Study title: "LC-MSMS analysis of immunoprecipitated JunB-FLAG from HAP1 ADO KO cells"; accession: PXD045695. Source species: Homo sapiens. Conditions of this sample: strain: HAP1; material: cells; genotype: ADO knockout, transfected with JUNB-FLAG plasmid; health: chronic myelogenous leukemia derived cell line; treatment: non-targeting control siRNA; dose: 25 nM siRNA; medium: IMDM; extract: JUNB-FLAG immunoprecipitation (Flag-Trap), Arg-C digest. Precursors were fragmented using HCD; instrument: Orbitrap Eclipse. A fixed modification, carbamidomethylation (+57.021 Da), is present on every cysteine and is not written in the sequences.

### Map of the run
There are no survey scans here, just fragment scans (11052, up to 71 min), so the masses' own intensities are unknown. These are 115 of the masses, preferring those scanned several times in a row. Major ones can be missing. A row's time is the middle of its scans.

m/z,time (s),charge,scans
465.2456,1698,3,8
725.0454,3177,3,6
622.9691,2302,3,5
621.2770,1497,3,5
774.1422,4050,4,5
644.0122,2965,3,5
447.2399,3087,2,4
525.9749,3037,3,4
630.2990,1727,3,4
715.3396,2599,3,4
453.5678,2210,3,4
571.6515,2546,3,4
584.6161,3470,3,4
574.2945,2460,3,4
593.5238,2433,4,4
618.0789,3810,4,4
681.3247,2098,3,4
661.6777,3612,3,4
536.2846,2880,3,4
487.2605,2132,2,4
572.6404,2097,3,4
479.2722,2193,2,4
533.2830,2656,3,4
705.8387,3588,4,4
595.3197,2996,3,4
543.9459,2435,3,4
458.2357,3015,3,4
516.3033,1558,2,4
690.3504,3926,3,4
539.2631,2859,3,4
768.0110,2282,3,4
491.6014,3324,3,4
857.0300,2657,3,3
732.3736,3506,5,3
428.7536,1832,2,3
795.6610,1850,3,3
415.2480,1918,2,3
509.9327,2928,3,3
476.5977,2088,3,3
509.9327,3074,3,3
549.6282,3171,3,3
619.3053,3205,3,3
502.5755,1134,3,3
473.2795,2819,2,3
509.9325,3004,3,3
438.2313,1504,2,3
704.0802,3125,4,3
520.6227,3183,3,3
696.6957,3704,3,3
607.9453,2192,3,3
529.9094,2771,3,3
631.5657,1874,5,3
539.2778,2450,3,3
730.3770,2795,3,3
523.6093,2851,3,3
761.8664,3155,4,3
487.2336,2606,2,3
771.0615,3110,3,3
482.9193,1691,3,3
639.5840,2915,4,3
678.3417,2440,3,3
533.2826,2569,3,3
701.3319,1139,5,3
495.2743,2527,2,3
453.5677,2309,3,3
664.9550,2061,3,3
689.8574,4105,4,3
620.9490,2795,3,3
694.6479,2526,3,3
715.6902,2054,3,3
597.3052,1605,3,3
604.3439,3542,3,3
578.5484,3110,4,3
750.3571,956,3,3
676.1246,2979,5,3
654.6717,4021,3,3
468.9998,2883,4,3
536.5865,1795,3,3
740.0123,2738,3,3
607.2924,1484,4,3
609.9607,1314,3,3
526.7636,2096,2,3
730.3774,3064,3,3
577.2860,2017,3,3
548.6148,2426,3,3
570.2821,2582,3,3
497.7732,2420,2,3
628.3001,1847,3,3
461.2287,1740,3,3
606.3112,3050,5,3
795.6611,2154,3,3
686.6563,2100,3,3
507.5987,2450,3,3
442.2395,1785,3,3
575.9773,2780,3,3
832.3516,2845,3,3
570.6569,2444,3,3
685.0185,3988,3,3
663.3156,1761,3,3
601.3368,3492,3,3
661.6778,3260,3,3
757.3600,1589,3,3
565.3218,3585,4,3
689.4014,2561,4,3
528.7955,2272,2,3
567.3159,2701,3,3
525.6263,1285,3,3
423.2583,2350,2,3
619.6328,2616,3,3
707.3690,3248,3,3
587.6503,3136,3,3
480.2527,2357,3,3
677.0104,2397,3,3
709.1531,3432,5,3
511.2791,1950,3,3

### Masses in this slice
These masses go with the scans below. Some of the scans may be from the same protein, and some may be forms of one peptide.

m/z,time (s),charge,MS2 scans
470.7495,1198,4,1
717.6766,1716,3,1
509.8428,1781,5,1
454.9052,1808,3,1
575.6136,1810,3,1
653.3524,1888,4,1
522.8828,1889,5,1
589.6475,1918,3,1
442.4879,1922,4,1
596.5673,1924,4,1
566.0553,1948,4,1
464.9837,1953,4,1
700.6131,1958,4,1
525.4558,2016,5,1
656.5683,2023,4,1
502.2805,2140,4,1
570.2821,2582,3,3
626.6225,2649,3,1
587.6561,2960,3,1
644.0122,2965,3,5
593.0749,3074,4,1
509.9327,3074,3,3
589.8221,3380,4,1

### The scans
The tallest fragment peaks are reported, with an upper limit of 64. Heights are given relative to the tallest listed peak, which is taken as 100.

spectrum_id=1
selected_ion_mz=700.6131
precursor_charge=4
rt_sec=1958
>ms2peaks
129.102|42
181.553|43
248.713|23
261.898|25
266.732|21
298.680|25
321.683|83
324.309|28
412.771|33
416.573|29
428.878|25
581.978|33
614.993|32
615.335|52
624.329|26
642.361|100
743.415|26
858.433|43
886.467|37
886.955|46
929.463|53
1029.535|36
Candidate: unassigned

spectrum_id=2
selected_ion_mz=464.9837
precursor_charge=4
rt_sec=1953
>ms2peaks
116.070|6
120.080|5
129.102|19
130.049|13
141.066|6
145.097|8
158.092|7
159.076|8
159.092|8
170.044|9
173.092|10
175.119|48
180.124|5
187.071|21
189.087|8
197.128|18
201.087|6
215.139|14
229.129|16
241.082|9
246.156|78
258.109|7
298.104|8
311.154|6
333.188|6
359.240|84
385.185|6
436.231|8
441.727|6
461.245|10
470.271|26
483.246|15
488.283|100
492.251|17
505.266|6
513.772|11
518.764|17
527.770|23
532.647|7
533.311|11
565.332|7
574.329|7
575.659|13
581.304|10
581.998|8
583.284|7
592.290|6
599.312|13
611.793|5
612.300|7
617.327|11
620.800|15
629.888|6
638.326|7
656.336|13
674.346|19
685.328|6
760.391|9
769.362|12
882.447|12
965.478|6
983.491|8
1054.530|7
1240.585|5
Candidate: STKHWELTAEGEEIAR
Assignment confidence: very high, 99%
Other candidates: none
Matched peaks:
int(TA-28)	145.097
y(1)-17	158.092
int(EG-28)	159.076
int(TA)	173.092
y(1)	175.119
y(3)^2	180.124
int(EG)	187.071
b(2)	189.087
int(LT-18)	197.128
int(AE)	201.087
int(LT)	215.139
y(2)-17	229.129
y(2)	246.156
int(AEG)	258.109
y(3)	359.240
b(6)^2	385.185
b(4)-18	436.231
b(7)^2	441.727
y(4)-18	470.271
b(8)-18^2	483.246
y(4)	488.283
b(8)^2	492.251
b(9)-18^2	518.764
b(9)^2	527.770
b(10)-18^2	583.284
b(10)^2	592.290
y(5)-18	599.312
b(11)-18^2	611.793
b(11)-18^2 M+1	612.300
y(5)	617.327
b(11)^2	620.800
y(6)-18	656.336
y(6)	674.346
b(12)^2	685.328
b(6)	769.362
b(7)	882.447
b(8)-18	965.478
b(8)	983.491
b(9)	1054.530
b(11)	1240.585
Likely also present: LEQDIKKLKADLQASR, 4+, precursor 464.77. Ions: y(3) 333.188, y(4) 461.245, y(5) 574.329, y(7) 760.391

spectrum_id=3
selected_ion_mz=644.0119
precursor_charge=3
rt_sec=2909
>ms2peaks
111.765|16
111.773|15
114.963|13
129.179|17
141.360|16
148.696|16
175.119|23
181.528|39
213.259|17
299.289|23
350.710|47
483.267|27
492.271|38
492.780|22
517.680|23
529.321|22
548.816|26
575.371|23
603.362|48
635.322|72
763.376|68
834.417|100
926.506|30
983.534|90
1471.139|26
Candidate: VFRSIPPEGLAQSELMR
Assignment confidence: very high, 99%
Other candidates: none
Matched peaks:
y(1)	175.119
b(6)^2	350.710
b(9)-18^2	483.267
b(9)^2	492.271
b(10)^2	548.816
a(5)	575.371
b(5)	603.362
y(5)	635.322
y(6)	763.376
y(7)	834.417
b(8)	926.506
b(9)	983.534

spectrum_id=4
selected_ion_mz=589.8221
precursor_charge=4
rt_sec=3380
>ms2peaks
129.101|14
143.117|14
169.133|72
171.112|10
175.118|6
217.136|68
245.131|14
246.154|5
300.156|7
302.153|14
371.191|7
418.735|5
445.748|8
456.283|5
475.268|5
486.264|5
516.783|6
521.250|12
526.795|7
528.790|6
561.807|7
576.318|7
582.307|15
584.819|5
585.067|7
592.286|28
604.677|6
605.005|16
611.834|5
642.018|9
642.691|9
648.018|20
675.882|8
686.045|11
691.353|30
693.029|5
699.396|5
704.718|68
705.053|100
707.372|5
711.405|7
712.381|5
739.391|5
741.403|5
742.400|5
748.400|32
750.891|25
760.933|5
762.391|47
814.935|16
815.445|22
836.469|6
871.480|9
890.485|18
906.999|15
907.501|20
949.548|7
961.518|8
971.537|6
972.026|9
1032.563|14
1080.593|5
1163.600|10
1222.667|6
Candidate: LMGLEALKSHIMAAKAVANTMR
Assignment confidence: very high, 99%
Other candidates: none
Matched peaks:
int(GL-28)	143.117
int(GL)	171.112
y(1)	175.118
a(2)	217.136
b(2)	245.131
int(GLE)	300.156
b(3)	302.153
int(GLEA)	371.191
y(8)^2	445.748
y(10)^2	516.783
y(4)	521.250
y(20)^4	528.790
y(11)^2	582.307
y(5)	592.286
y(17)^3	605.005
y(18)^3	648.018
y(6)	691.353
y(20)^3	704.718
y(20)^3 M+1	705.053
y(13)^2	707.372
y(21)^3	748.400
y(14)^2	750.891
y(7)	762.391
y(15)^2	814.935
y(16)^2	871.480
y(8)	890.485
y(17)^2	906.999
y(17)^2 M+1	907.501
y(9)	961.518
y(10)	1032.563
b(10)	1080.593
y(11)	1163.600

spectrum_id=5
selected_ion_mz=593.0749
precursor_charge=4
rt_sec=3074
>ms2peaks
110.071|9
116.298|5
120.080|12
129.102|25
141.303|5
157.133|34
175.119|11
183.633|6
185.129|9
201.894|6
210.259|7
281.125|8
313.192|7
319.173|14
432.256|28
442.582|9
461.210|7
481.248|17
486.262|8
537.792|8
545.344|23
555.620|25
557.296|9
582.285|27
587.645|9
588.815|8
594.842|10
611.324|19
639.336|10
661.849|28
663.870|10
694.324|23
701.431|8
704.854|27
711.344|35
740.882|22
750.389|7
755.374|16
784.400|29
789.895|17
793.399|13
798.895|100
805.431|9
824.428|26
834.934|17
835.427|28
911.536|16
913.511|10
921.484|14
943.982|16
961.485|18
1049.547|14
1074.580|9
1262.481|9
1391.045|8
Candidate: KILQAFPDMHNSNISKILGSR
Assignment confidence: high, 90%
Other candidates: none
Matched peaks:
imm H	110.071
imm F	120.080
y(1)	175.119
y(3)	319.173
y(4)	432.256
y(12)^3	442.582
y(13)^3	486.262
y(5)	545.344
prec-17^4	588.815
y(11)^2	594.842
b(11)-18^2	639.336
b(6)	701.431
y(15)^2	834.934
b(8)	913.511
y(17)^2	943.982

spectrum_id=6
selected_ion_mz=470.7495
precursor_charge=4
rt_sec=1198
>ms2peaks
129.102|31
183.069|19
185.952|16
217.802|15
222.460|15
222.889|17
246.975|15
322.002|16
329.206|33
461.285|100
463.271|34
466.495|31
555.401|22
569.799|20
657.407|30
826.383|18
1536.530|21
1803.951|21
Candidate: KEESSYKEIEPVASKR
Assignment confidence: low, 60%
Other candidates: none
Matched peaks:
y(6)^2	329.206
y(4)	461.285
prec-17^4	466.495
y(6)	657.407

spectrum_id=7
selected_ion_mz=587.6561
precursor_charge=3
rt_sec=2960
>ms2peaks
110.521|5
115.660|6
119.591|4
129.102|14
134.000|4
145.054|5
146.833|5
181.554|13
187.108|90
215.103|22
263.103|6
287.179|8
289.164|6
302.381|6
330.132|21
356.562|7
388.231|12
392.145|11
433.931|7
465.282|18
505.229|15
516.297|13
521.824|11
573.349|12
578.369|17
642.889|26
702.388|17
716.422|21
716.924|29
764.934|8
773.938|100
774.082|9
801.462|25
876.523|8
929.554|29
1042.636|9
Candidate: DVDFELIKVEGKVGGR
Assignment confidence: very high, 99%
Other candidates: none
Matched peaks:
a(2)	187.108
b(2)	215.103
int(DF)	263.103
y(6)^2	287.179
y(3)	289.164
b(3)	330.132
y(4)	388.231
int(DFE)	392.145
y(9)^2	465.282
int(DFEL)	505.229
y(14)^3	516.297
y(10)^2	521.824
y(6)	573.349
y(11)^2	578.369
y(12)^2	642.889
y(7)	702.388
y(13)^2	716.422
y(13)^2 M+1	716.924
y(14)-18^2	764.934
y(14)^2	773.938
y(8)	801.462
y(9)	929.554
y(10)	1042.636

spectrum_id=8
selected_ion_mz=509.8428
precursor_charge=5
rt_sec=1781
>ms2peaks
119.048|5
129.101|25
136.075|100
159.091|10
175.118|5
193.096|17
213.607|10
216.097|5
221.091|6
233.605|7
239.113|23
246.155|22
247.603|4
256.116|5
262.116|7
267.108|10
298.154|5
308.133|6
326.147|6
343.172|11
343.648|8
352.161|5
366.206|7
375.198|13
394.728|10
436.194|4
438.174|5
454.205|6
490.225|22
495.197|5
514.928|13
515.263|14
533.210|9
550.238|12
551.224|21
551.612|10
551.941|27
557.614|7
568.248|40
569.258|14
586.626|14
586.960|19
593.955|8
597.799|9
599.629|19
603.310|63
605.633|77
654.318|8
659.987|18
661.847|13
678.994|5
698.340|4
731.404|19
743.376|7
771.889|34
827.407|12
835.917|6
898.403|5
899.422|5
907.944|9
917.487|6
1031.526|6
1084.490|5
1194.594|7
Candidate: THSQGGYGSQGYKYNWKLDEAR
Assignment confidence: very high, 99%
Other candidates: none
Matched peaks:
imm Y	136.075
imm W	159.091
y(1)	175.118
int(GY-28)	193.096
int(SQ)	216.097
int(GY)	221.091
b(2)	239.113
y(2)	246.155
b(5)-17^2	247.603
b(5)^2	256.116
a(3)	298.154
b(3)-18	308.133
b(3)	326.147
y(6)^2	366.206
y(3)	375.198
b(4)-18	436.194
b(4)	454.205
y(4)	490.225
y(12)^3	514.928
y(12)^3 M+1	515.263
b(6)-18	550.238
b(6)-17	551.224
y(13)^3	557.614
b(6)	568.248
y(14)^3	586.626
y(14)^3 M+1	586.960
y(9)^2	597.799
y(5)	603.310
y(15)^3	605.633
y(16)^3	659.987
y(10)^2	661.847
y(17)^3	678.994
y(6)	731.404
y(11)^2	743.376
y(12)^2	771.889
y(13)-17^2	827.407
y(13)^2	835.917
y(15)^2	907.944
y(7)	917.487
y(8)	1031.526
y(9)	1194.594

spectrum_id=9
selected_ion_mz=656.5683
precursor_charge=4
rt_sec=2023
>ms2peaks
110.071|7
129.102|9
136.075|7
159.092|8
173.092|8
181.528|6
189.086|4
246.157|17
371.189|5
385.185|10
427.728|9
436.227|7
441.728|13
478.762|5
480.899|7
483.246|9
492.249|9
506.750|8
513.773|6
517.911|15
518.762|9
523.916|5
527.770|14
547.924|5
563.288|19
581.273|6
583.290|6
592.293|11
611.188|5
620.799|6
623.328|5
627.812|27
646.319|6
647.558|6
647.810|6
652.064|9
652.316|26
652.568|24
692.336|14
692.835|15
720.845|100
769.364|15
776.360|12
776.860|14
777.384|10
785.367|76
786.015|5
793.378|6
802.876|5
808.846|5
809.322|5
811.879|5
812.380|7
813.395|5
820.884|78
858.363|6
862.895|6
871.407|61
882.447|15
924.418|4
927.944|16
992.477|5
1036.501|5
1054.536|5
Relative to scan 2, this peptide measures about 766.34 Da heavier. Shared peaks include scan 2's b(7), b(7)^2, b(8)^2, b(9), b(9)^2, b(10)^2, b(11)^2 and y(2). Shifted by that mass, divided by the ion's charge: scan 2's y(3)^2 to 563.288 (y(10)^2 here).
Candidate: STKHWELTAEGEEIAREGSHEAR
Assignment confidence: very high, 99%
Other candidates: none
Matched peaks:
imm H	110.071
b(3)^2	159.092
int(TA)	173.092
b(2)	189.086
y(2)	246.157
b(6)^2	385.185
b(4)-18	436.227
b(7)^2	441.728
y(13)^3	480.899
b(8)-18^2	483.246
b(8)^2	492.249
y(9)^2	506.750
b(9)-18^2	518.762
y(14)^3	523.916
b(9)^2	527.770
y(10)^2	563.288
y(16)^3	581.273
b(10)-18^2	583.290
b(10)^2	592.293
b(11)^2	620.799
y(11)^2	627.812
prec-18^4	652.064
prec-17^4	652.316
prec-17^4 M+1	652.568
y(12)^2	692.336
y(12)^2 M+1	692.835
y(13)^2	720.845
b(6)	769.364
y(14)-18^2	776.360
y(14)-17^2	776.860
y(7)	785.367
b(21)^3	793.378
y(15)-18^2	811.879
y(21)^3	812.380
y(15)^2	820.884
y(16)-17^2	862.895
y(16)^2	871.407
b(7)	882.447
y(8)-17	924.418
y(17)^2	927.944
y(18)^2	992.477
b(9)-18	1036.501
b(9)	1054.536

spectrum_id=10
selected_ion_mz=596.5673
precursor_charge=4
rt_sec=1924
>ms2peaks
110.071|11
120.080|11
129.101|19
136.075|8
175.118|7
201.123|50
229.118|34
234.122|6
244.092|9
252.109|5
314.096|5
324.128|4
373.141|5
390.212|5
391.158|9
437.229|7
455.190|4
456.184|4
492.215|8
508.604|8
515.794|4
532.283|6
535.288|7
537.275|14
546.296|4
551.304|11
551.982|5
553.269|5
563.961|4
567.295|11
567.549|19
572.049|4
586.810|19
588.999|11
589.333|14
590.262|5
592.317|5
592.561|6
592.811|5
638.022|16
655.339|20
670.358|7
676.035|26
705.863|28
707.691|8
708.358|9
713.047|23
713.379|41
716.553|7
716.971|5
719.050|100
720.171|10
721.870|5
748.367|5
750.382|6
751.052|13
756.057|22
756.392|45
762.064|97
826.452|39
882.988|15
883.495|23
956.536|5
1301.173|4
Candidate: VEENFLKLTHVQRQEAAQSR
Assignment confidence: very high, 99%
Other candidates: none
Matched peaks:
imm H	110.071
imm F	120.080
y(1)	175.118
a(2)	201.123
b(2)	229.118
int(EN)	244.092
y(3)	390.212
int(ENF)	391.158
y(11)^3	437.229
y(13)^3	508.604
y(5)	532.283
y(9)^2	537.275
y(14)^3	551.304
y(10)^2	586.810
y(15)^3	588.999
y(15)^3 M+1	589.333
y(16)^3	638.022
y(11)^2	655.339
y(17)^3	676.035
y(12)^2	705.863
y(18)^3	719.050
y(19)^3	762.064
y(14)^2	826.452
y(15)^2	882.988
y(15)^2 M+1	883.495
y(16)^2	956.536

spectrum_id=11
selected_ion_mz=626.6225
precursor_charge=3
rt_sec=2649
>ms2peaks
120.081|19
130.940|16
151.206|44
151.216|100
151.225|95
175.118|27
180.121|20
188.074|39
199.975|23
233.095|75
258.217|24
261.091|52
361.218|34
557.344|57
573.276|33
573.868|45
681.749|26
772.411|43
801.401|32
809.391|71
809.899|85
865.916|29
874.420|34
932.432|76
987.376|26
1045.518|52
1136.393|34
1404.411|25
Candidate: MESENNKLCSLYSFR
Assignment confidence: high, 90%
Other candidates: none
Matched peaks:
imm F	120.081
y(1)	175.118
a(2)	233.095
b(2)	261.091
y(13)^2	809.391
y(13)^2 M+1	809.899
y(7)	932.432
y(8)	1045.518

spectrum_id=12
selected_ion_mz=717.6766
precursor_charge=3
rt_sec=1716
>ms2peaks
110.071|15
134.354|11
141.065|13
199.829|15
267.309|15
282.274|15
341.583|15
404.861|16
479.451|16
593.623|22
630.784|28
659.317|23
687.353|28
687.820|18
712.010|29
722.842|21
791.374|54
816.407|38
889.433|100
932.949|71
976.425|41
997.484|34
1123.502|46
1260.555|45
Candidate: no peptide assigned

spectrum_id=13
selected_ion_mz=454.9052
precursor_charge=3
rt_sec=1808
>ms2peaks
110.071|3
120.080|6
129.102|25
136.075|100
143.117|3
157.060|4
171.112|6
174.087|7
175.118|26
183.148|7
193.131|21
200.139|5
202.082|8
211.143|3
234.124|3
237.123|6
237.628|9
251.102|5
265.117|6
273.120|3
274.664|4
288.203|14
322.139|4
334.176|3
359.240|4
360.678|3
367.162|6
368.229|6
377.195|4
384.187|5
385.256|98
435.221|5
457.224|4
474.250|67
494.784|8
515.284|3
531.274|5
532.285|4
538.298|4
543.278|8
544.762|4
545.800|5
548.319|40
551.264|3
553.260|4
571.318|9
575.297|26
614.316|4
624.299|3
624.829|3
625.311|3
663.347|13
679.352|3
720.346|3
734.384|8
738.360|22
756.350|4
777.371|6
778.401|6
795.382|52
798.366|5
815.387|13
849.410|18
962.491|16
Candidate: NSAKLDADYPLR
Assignment confidence: very high, 99%
Other candidates: none
Matched peaks:
imm Y	136.075
a(2)	174.087
y(1)	175.118
int(PL-28)	183.148
y(3)^2	193.131
int(AK)	200.139
b(2)	202.082
int(PL)	211.143
b(3)	273.120
y(4)^2	274.664
y(2)	288.203
y(3)-17	368.229
b(4)-17	384.187
y(3)	385.256
y(9)^2	545.800
y(4)	548.319
y(11)^2	624.829
y(5)	663.347
y(6)	734.384
b(8)-17	798.366
b(8)	815.387
y(7)	849.410
y(8)	962.491

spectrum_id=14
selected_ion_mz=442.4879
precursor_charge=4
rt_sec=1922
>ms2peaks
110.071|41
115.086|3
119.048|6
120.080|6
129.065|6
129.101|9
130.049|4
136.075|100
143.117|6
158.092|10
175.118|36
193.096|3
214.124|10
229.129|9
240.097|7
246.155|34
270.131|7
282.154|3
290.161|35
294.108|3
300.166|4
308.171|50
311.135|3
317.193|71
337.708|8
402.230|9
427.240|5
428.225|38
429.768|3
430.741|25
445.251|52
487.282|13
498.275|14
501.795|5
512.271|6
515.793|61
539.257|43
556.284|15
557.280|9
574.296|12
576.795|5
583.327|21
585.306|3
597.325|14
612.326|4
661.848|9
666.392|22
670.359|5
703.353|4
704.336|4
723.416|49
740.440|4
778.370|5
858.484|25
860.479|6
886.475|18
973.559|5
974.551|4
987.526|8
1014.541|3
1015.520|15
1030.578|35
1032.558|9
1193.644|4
Candidate: GIHPIRIADGYEQAAR
Assignment confidence: very high, 99%
Other candidates: none
Matched peaks:
imm H	110.071
imm Y	136.075
a(2)	143.117
y(1)-17	158.092
y(1)	175.118
y(2)-17	229.129
y(2)	246.155
b(3)-18	290.161
y(3)-17	300.166
b(3)	308.171
y(3)	317.193
b(6)^2	337.708
y(4)-18	427.240
y(4)-17	428.225
b(8)^2	429.768
y(4)	445.251
b(9)^2	487.282
b(10)^2	515.793
y(5)-18	556.284
y(5)	574.296
b(11)^2	597.325
b(12)^2	661.848
int(PIRIAD)	666.392
b(9)	973.559
b(10)	1030.578
b(11)	1193.644

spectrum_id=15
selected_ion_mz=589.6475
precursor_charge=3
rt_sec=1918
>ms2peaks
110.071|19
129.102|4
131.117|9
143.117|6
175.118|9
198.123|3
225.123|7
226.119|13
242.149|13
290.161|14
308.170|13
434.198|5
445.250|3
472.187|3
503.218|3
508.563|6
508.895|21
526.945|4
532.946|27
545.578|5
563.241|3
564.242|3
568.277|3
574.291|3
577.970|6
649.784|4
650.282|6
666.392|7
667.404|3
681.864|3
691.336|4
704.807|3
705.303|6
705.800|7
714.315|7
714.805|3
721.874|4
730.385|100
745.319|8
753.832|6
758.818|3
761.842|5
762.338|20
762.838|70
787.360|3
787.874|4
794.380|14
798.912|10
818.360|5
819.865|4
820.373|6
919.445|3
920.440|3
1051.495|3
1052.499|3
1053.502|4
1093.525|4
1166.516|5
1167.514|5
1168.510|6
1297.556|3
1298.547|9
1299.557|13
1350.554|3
The same neutral mass as scan 14, in a different charge state and at about the same time. Recurring here: that scan's b(3), y(1), y(4) and y(5).
Candidate: GIHPIRIADGYEQAAR
Assignment confidence: very high, 99%
Other candidates: none
Matched peaks:
imm H	110.071
a(2)	143.117
y(1)	175.118
b(3)-18	290.161
b(3)	308.170
y(4)	445.250
y(14)^3	532.946
y(5)	574.291
int(PIRIAD)	666.392
y(12)^2	681.864
y(13)-17^2	721.874
y(13)^2	730.385
y(7)	794.380
y(14)^2	798.912
y(10)	1093.525
Likely also present: IQPQMDMVEKESGDR, 3+, precursor 588.27. Ions: b(2) 242.149, y(4) 434.198, y(5) 563.241, y(6) 691.336, y(7) 820.373, y(8) 919.445

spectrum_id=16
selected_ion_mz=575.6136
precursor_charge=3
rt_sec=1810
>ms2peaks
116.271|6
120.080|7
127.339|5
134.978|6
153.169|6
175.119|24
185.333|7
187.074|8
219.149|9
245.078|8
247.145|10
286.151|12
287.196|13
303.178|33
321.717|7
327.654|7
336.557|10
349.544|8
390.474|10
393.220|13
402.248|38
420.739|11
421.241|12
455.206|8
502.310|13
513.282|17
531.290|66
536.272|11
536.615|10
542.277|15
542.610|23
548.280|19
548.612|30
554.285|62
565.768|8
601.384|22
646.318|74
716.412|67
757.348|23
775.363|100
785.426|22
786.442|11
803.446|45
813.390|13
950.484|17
Candidate: VFRVVDSM[Oxidation]EDEVQR
Assignment confidence: very high, 99%
Other candidates: none
Matched peaks:
imm F	120.080
y(1)	175.119
a(2)	219.149
int(ED)	245.078
b(2)	247.145
y(2)-17	286.151
y(2)	303.178
b(7)-18^2	393.220
y(3)	402.248
b(4)	502.310
y(4)-18	513.282
y(4)	531.290
prec-64^3	554.285
b(5)	601.384
y(5)	646.318
b(6)	716.412
y(6)-18	757.348
y(6)	775.363
b(7)-18	785.426
b(7)	803.446
y(13)^2	813.390
b(8)	950.484

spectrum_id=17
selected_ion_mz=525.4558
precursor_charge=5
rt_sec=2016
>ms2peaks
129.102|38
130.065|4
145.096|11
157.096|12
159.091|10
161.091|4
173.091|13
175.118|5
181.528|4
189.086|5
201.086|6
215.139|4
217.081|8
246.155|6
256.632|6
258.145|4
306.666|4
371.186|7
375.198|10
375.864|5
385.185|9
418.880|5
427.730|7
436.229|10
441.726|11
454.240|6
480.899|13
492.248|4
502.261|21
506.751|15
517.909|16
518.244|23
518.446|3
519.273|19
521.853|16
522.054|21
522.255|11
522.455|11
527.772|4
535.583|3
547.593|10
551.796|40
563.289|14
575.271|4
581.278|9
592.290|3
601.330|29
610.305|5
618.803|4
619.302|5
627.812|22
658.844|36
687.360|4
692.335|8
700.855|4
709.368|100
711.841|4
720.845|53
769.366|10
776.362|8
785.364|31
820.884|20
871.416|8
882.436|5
Same neutral mass as scan 9, in a different charge state and at about the same time. Shared peaks include scan 9's y(10)^2, y(11)^2, y(12)^2, y(13)^2, y(13)^3, y(15)^2, y(16)^2 and y(16)^3.
Candidate: STKHWELTAEGEEIAREGSHEAR
Assignment confidence: very high, 99%
Other candidates: none
Matched peaks:
int(TA-28)	145.096
imm W	159.091
a(2)	161.091
int(TA)	173.091
y(1)	175.118
b(2)	189.086
int(AE)	201.086
int(LT)	215.139
y(2)	246.155
y(4)^2	256.632
y(3)	375.198
y(10)^3	375.864
b(6)^2	385.185
y(11)^3	418.880
b(4)-18	436.229
b(7)^2	441.726
b(4)	454.240
y(13)^3	480.899
b(8)^2	492.248
y(9)^2	506.751
prec-18^5	521.853
prec-17^5	522.054
prec-17^5 M+1	522.255
prec-17^5 M+2	522.455
b(9)^2	527.772
y(15)^3	547.593
y(10)^2	563.289
y(16)^3	581.278
b(10)^2	592.290
y(11)-18^2	618.803
y(11)-17^2	619.302
y(11)^2	627.812
y(12)^2	692.335
y(13)-18^2	711.841
y(13)^2	720.845
b(6)	769.366
y(14)-18^2	776.362
y(7)	785.364
y(15)^2	820.884
y(16)^2	871.416
b(7)	882.436

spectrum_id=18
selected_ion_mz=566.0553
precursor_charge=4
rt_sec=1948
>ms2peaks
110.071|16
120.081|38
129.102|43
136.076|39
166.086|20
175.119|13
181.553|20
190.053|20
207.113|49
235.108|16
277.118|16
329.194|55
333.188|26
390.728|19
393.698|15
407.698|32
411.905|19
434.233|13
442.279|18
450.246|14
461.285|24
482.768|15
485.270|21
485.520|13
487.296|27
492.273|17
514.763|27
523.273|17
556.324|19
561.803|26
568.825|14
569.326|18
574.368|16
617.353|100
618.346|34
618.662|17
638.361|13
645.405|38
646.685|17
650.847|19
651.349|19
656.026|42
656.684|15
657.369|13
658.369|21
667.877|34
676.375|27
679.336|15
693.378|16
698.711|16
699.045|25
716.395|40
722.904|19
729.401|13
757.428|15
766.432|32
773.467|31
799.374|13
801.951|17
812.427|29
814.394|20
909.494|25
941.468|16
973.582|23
Candidate: AYNKEAHLTPYSLQAIKASR
Assignment confidence: very high, 99%
Other candidates: none
Matched peaks:
imm H	110.071
imm Y	136.076
y(1)	175.119
a(2)	207.113
b(2)	235.108
y(3)	333.188
b(7)^2	407.698
y(11)^3	411.905
y(4)	461.285
y(9)^2	487.296
b(9)^2	514.763
prec-17^4	561.803
y(10)^2	568.825
y(10)^2 M+1	569.326
y(5)	574.368
y(11)^2	617.353
y(17)^3	638.361
y(6)	645.405
y(12)^2	667.877
y(18)^3	676.375
b(12)-18^2	679.336
y(7)	773.467
b(7)	814.394
y(9)	973.582

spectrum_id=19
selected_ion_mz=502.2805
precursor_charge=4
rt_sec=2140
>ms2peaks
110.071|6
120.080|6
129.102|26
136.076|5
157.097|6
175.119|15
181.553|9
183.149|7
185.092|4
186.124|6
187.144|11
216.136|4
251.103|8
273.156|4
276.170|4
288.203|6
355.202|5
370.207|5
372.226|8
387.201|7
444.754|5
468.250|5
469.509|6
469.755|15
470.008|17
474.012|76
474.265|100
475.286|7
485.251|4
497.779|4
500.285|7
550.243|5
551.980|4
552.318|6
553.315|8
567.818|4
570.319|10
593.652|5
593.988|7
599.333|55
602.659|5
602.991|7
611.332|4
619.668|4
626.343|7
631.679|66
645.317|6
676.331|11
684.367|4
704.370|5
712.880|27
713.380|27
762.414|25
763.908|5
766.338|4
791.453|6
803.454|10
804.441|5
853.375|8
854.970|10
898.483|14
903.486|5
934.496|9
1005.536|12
Candidate: LPSGKVGFSKAMSNKWIR
Assignment confidence: very high, 99%
Other candidates: none
Matched peaks:
imm F	120.080
y(1)	175.119
a(2)	183.149
int(SGK)	273.156
y(2)	288.203
b(4)	355.202
int(PSGK)	370.207
int(SGKV)	372.226
y(17)^4	474.012
y(17)^4 M+1	474.265
prec-18^4	497.779
y(15)^3	570.319
y(16)^3	599.333
b(17)^3	611.332
y(17)^3	631.679
y(11)^2	684.367
y(12)-17^2	704.370
y(12)^2	712.880
y(12)^2 M+1	713.380
y(13)^2	762.414
y(6)	803.454
y(15)^2	854.970
y(16)^2	898.483
y(7)	934.496
y(8)	1005.536

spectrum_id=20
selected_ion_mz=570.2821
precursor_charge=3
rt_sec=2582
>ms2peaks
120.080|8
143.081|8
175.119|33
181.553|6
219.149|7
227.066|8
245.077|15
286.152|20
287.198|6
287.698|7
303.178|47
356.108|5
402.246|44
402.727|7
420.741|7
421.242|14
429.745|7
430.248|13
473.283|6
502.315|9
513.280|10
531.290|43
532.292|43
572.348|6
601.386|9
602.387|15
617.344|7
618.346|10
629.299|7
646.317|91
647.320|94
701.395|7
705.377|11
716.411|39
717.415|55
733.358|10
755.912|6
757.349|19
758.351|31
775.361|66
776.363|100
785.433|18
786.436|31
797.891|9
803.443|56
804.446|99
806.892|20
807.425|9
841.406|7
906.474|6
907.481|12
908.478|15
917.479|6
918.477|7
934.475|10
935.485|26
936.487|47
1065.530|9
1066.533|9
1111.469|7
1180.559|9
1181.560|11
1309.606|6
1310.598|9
Compared with scan 16, this peptide measures about 15.99 Da lighter. The peaks in common include that scan's b(6), b(7), y(1), y(2), y(3), y(4), y(5) and y(6). Moved by the same mass: scan 16's b(8) to 934.475.
Candidate: VFRVVDSMEDEVQR
Assignment confidence: very high, 99%
Other candidates: none
Matched peaks:
imm F	120.080
y(1)	175.119
a(2)	219.149
y(2)-17	286.152
y(2)	303.178
y(3)	402.246
b(4)	502.315
y(4)-18	513.280
y(4)	531.290
b(5)	601.386
y(5)	646.317
b(6)	716.411
y(6)-18	757.349
y(6)	775.361
b(7)-18	785.433
b(7)	803.443
b(8)	934.475

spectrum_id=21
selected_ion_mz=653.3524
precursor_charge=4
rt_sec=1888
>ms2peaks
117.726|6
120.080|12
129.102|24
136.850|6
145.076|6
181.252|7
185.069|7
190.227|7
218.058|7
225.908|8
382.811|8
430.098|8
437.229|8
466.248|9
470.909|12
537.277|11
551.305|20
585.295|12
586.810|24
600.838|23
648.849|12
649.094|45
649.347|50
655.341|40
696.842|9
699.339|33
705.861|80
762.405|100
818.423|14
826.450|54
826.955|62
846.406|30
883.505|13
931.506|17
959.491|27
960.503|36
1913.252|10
Against scan 10, this peptide measures about 227.14 Da heavier. Shared peaks include that scan's y(9)^2, y(10)^2, y(11)^2, y(11)^3, y(12)^2, y(14)^2 and y(14)^3.
Candidate: ARVEENFLKLTHVQRQEAAQSR
Assignment confidence: high, 90%
Other candidates: none
Matched peaks:
imm F	120.080
y(11)^3	437.229
y(12)^3	470.909
y(9)^2	537.277
y(14)^3	551.305
b(5)	585.295
y(10)^2	586.810
b(10)^2	600.838
prec-18^4	648.849
prec-17^4	649.094
prec-17^4 M+1	649.347
y(11)^2	655.341
b(6)	699.339
y(12)^2	705.861
y(13)^2	762.405
y(14)^2	826.450
y(14)^2 M+1	826.955
b(7)	846.406
b(8)	959.491

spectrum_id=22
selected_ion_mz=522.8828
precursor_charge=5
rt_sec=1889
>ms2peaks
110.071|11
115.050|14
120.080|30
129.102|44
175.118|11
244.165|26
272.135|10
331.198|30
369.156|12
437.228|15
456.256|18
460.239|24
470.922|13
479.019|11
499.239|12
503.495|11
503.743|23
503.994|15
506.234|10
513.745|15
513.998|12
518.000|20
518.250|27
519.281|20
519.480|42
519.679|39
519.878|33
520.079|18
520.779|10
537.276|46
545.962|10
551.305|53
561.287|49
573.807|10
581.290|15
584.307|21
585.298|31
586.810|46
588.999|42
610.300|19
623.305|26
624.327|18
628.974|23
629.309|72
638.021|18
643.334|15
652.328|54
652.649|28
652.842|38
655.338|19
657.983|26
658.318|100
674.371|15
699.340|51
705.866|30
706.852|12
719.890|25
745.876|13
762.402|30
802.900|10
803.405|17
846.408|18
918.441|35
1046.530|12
Same neutral mass as scan 21, at another charge and at about the same time. The peaks in common include that scan's b(7), y(9)^2, y(10)^2, y(11)^2, y(11)^3, y(12)^2, y(13)^2 and y(14)^3.
Candidate: ARVEENFLKLTHVQRQEAAQSR
Assignment confidence: very high, 99%
Other candidates: none
Matched peaks:
imm H	110.071
imm F	120.080
y(1)	175.118
y(11)^3	437.228
b(4)	456.256
prec-18^5	519.281
prec-17^5	519.480
prec-17^5 M+1	519.679
prec-17^5 M+2	519.878
prec-17^5 M+3	520.079
y(9)^2	537.276
y(14)^3	551.305
b(5)	585.298
y(10)^2	586.810
y(15)^3	588.999
y(16)^3	638.021
y(11)^2	655.338
b(6)	699.340
y(12)^2	705.866
b(12)^2	719.890
y(13)^2	762.402
b(7)	846.408

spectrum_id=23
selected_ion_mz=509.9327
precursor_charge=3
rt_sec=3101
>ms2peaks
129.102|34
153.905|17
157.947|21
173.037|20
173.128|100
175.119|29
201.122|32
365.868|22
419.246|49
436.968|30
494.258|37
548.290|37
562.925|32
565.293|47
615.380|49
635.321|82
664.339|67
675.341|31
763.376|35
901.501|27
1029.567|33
Compared with scan 3, the neutral mass is about 402.24 Da lighter. Shared peaks include scan 3's y(1), y(5) and y(6). Moved by the same mass: that scan's b(5) to 201.122 (b(2) here).
Candidate: SIPPEGLAQSELMR
Assignment confidence: high, 90%
Other candidates: none
Matched peaks:
a(2)	173.128
y(1)	175.119
b(2)	201.122
y(3)	419.246
y(9)-17^2	494.258
y(4)	548.290
y(5)	635.321
y(12)^2	664.339
y(6)	763.376

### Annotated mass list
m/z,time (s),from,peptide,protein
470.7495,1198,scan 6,KEESSYKEIEPVASKR (uncertain),"RFC1, if the peptide is right"
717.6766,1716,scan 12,unlabelled,-
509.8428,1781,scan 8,THSQGGYGSQGYKYNWKLDEAR,FARSA
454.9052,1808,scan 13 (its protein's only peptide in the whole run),NSAKLDADYPLR,DENR (rests on one peptide)
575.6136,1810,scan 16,VFRVVDSM[Oxidation]EDEVQR,FARSA
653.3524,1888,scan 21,ARVEENFLKLTHVQRQEAAQSR,CCDC47
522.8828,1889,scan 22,ARVEENFLKLTHVQRQEAAQSR,CCDC47
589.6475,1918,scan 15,GIHPIRIADGYEQAAR,CCT5
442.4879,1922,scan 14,GIHPIRIADGYEQAAR,CCT5
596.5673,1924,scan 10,VEENFLKLTHVQRQEAAQSR,CCDC47
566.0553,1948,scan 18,AYNKEAHLTPYSLQAIKASR,RFC1
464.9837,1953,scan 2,STKHWELTAEGEEIAR,FARSA
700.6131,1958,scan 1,unlabelled,-
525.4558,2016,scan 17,STKHWELTAEGEEIAREGSHEAR,FARSA
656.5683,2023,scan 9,STKHWELTAEGEEIAREGSHEAR,FARSA
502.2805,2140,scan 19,LPSGKVGFSKAMSNKWIR,FARSA
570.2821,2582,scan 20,VFRVVDSMEDEVQR,FARSA
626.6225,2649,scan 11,MESENNKLCSLYSFR,SOX6
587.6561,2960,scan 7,DVDFELIKVEGKVGGR,CCT5
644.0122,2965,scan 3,VFRSIPPEGLAQSELMR,FARSA
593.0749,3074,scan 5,KILQAFPDMHNSNISKILGSR,SOX6 (or a close relative)
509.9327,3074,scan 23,SIPPEGLAQSELMR,FARSA
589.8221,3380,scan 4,LMGLEALKSHIMAAKAVANTMR,CCT5

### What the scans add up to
- Scans 2, 3, 8, 9, 16, 17, 19, 20 and 23: 7 peptides of Phenylalanine--tRNA ligase alpha subunit (FARSA, Q9Y285). These scans cover residues 57-114, 125-138 and 299-320 of its 508 residues.
- Scans 4, 7, 14 and 15: 3 peptides of T-complex protein 1 subunit epsilon (CCT5, P48643). These scans cover residues 28-49, 127-142 and 203-218 of its 541 residues.
- Scans 5 and 11: 2 peptides of Transcription factor SOX-6 (SOX6, P35712). These scans cover residues 79-93 and 638-658 of its 828 residues. 1 of the peptides could also come from a close relative.
- Scans 10, 21 and 22: 2 peptides of PAT complex subunit CCDC47 (CCDC47, Q96A33). These scans cover residues 411-432 of its 483 residues.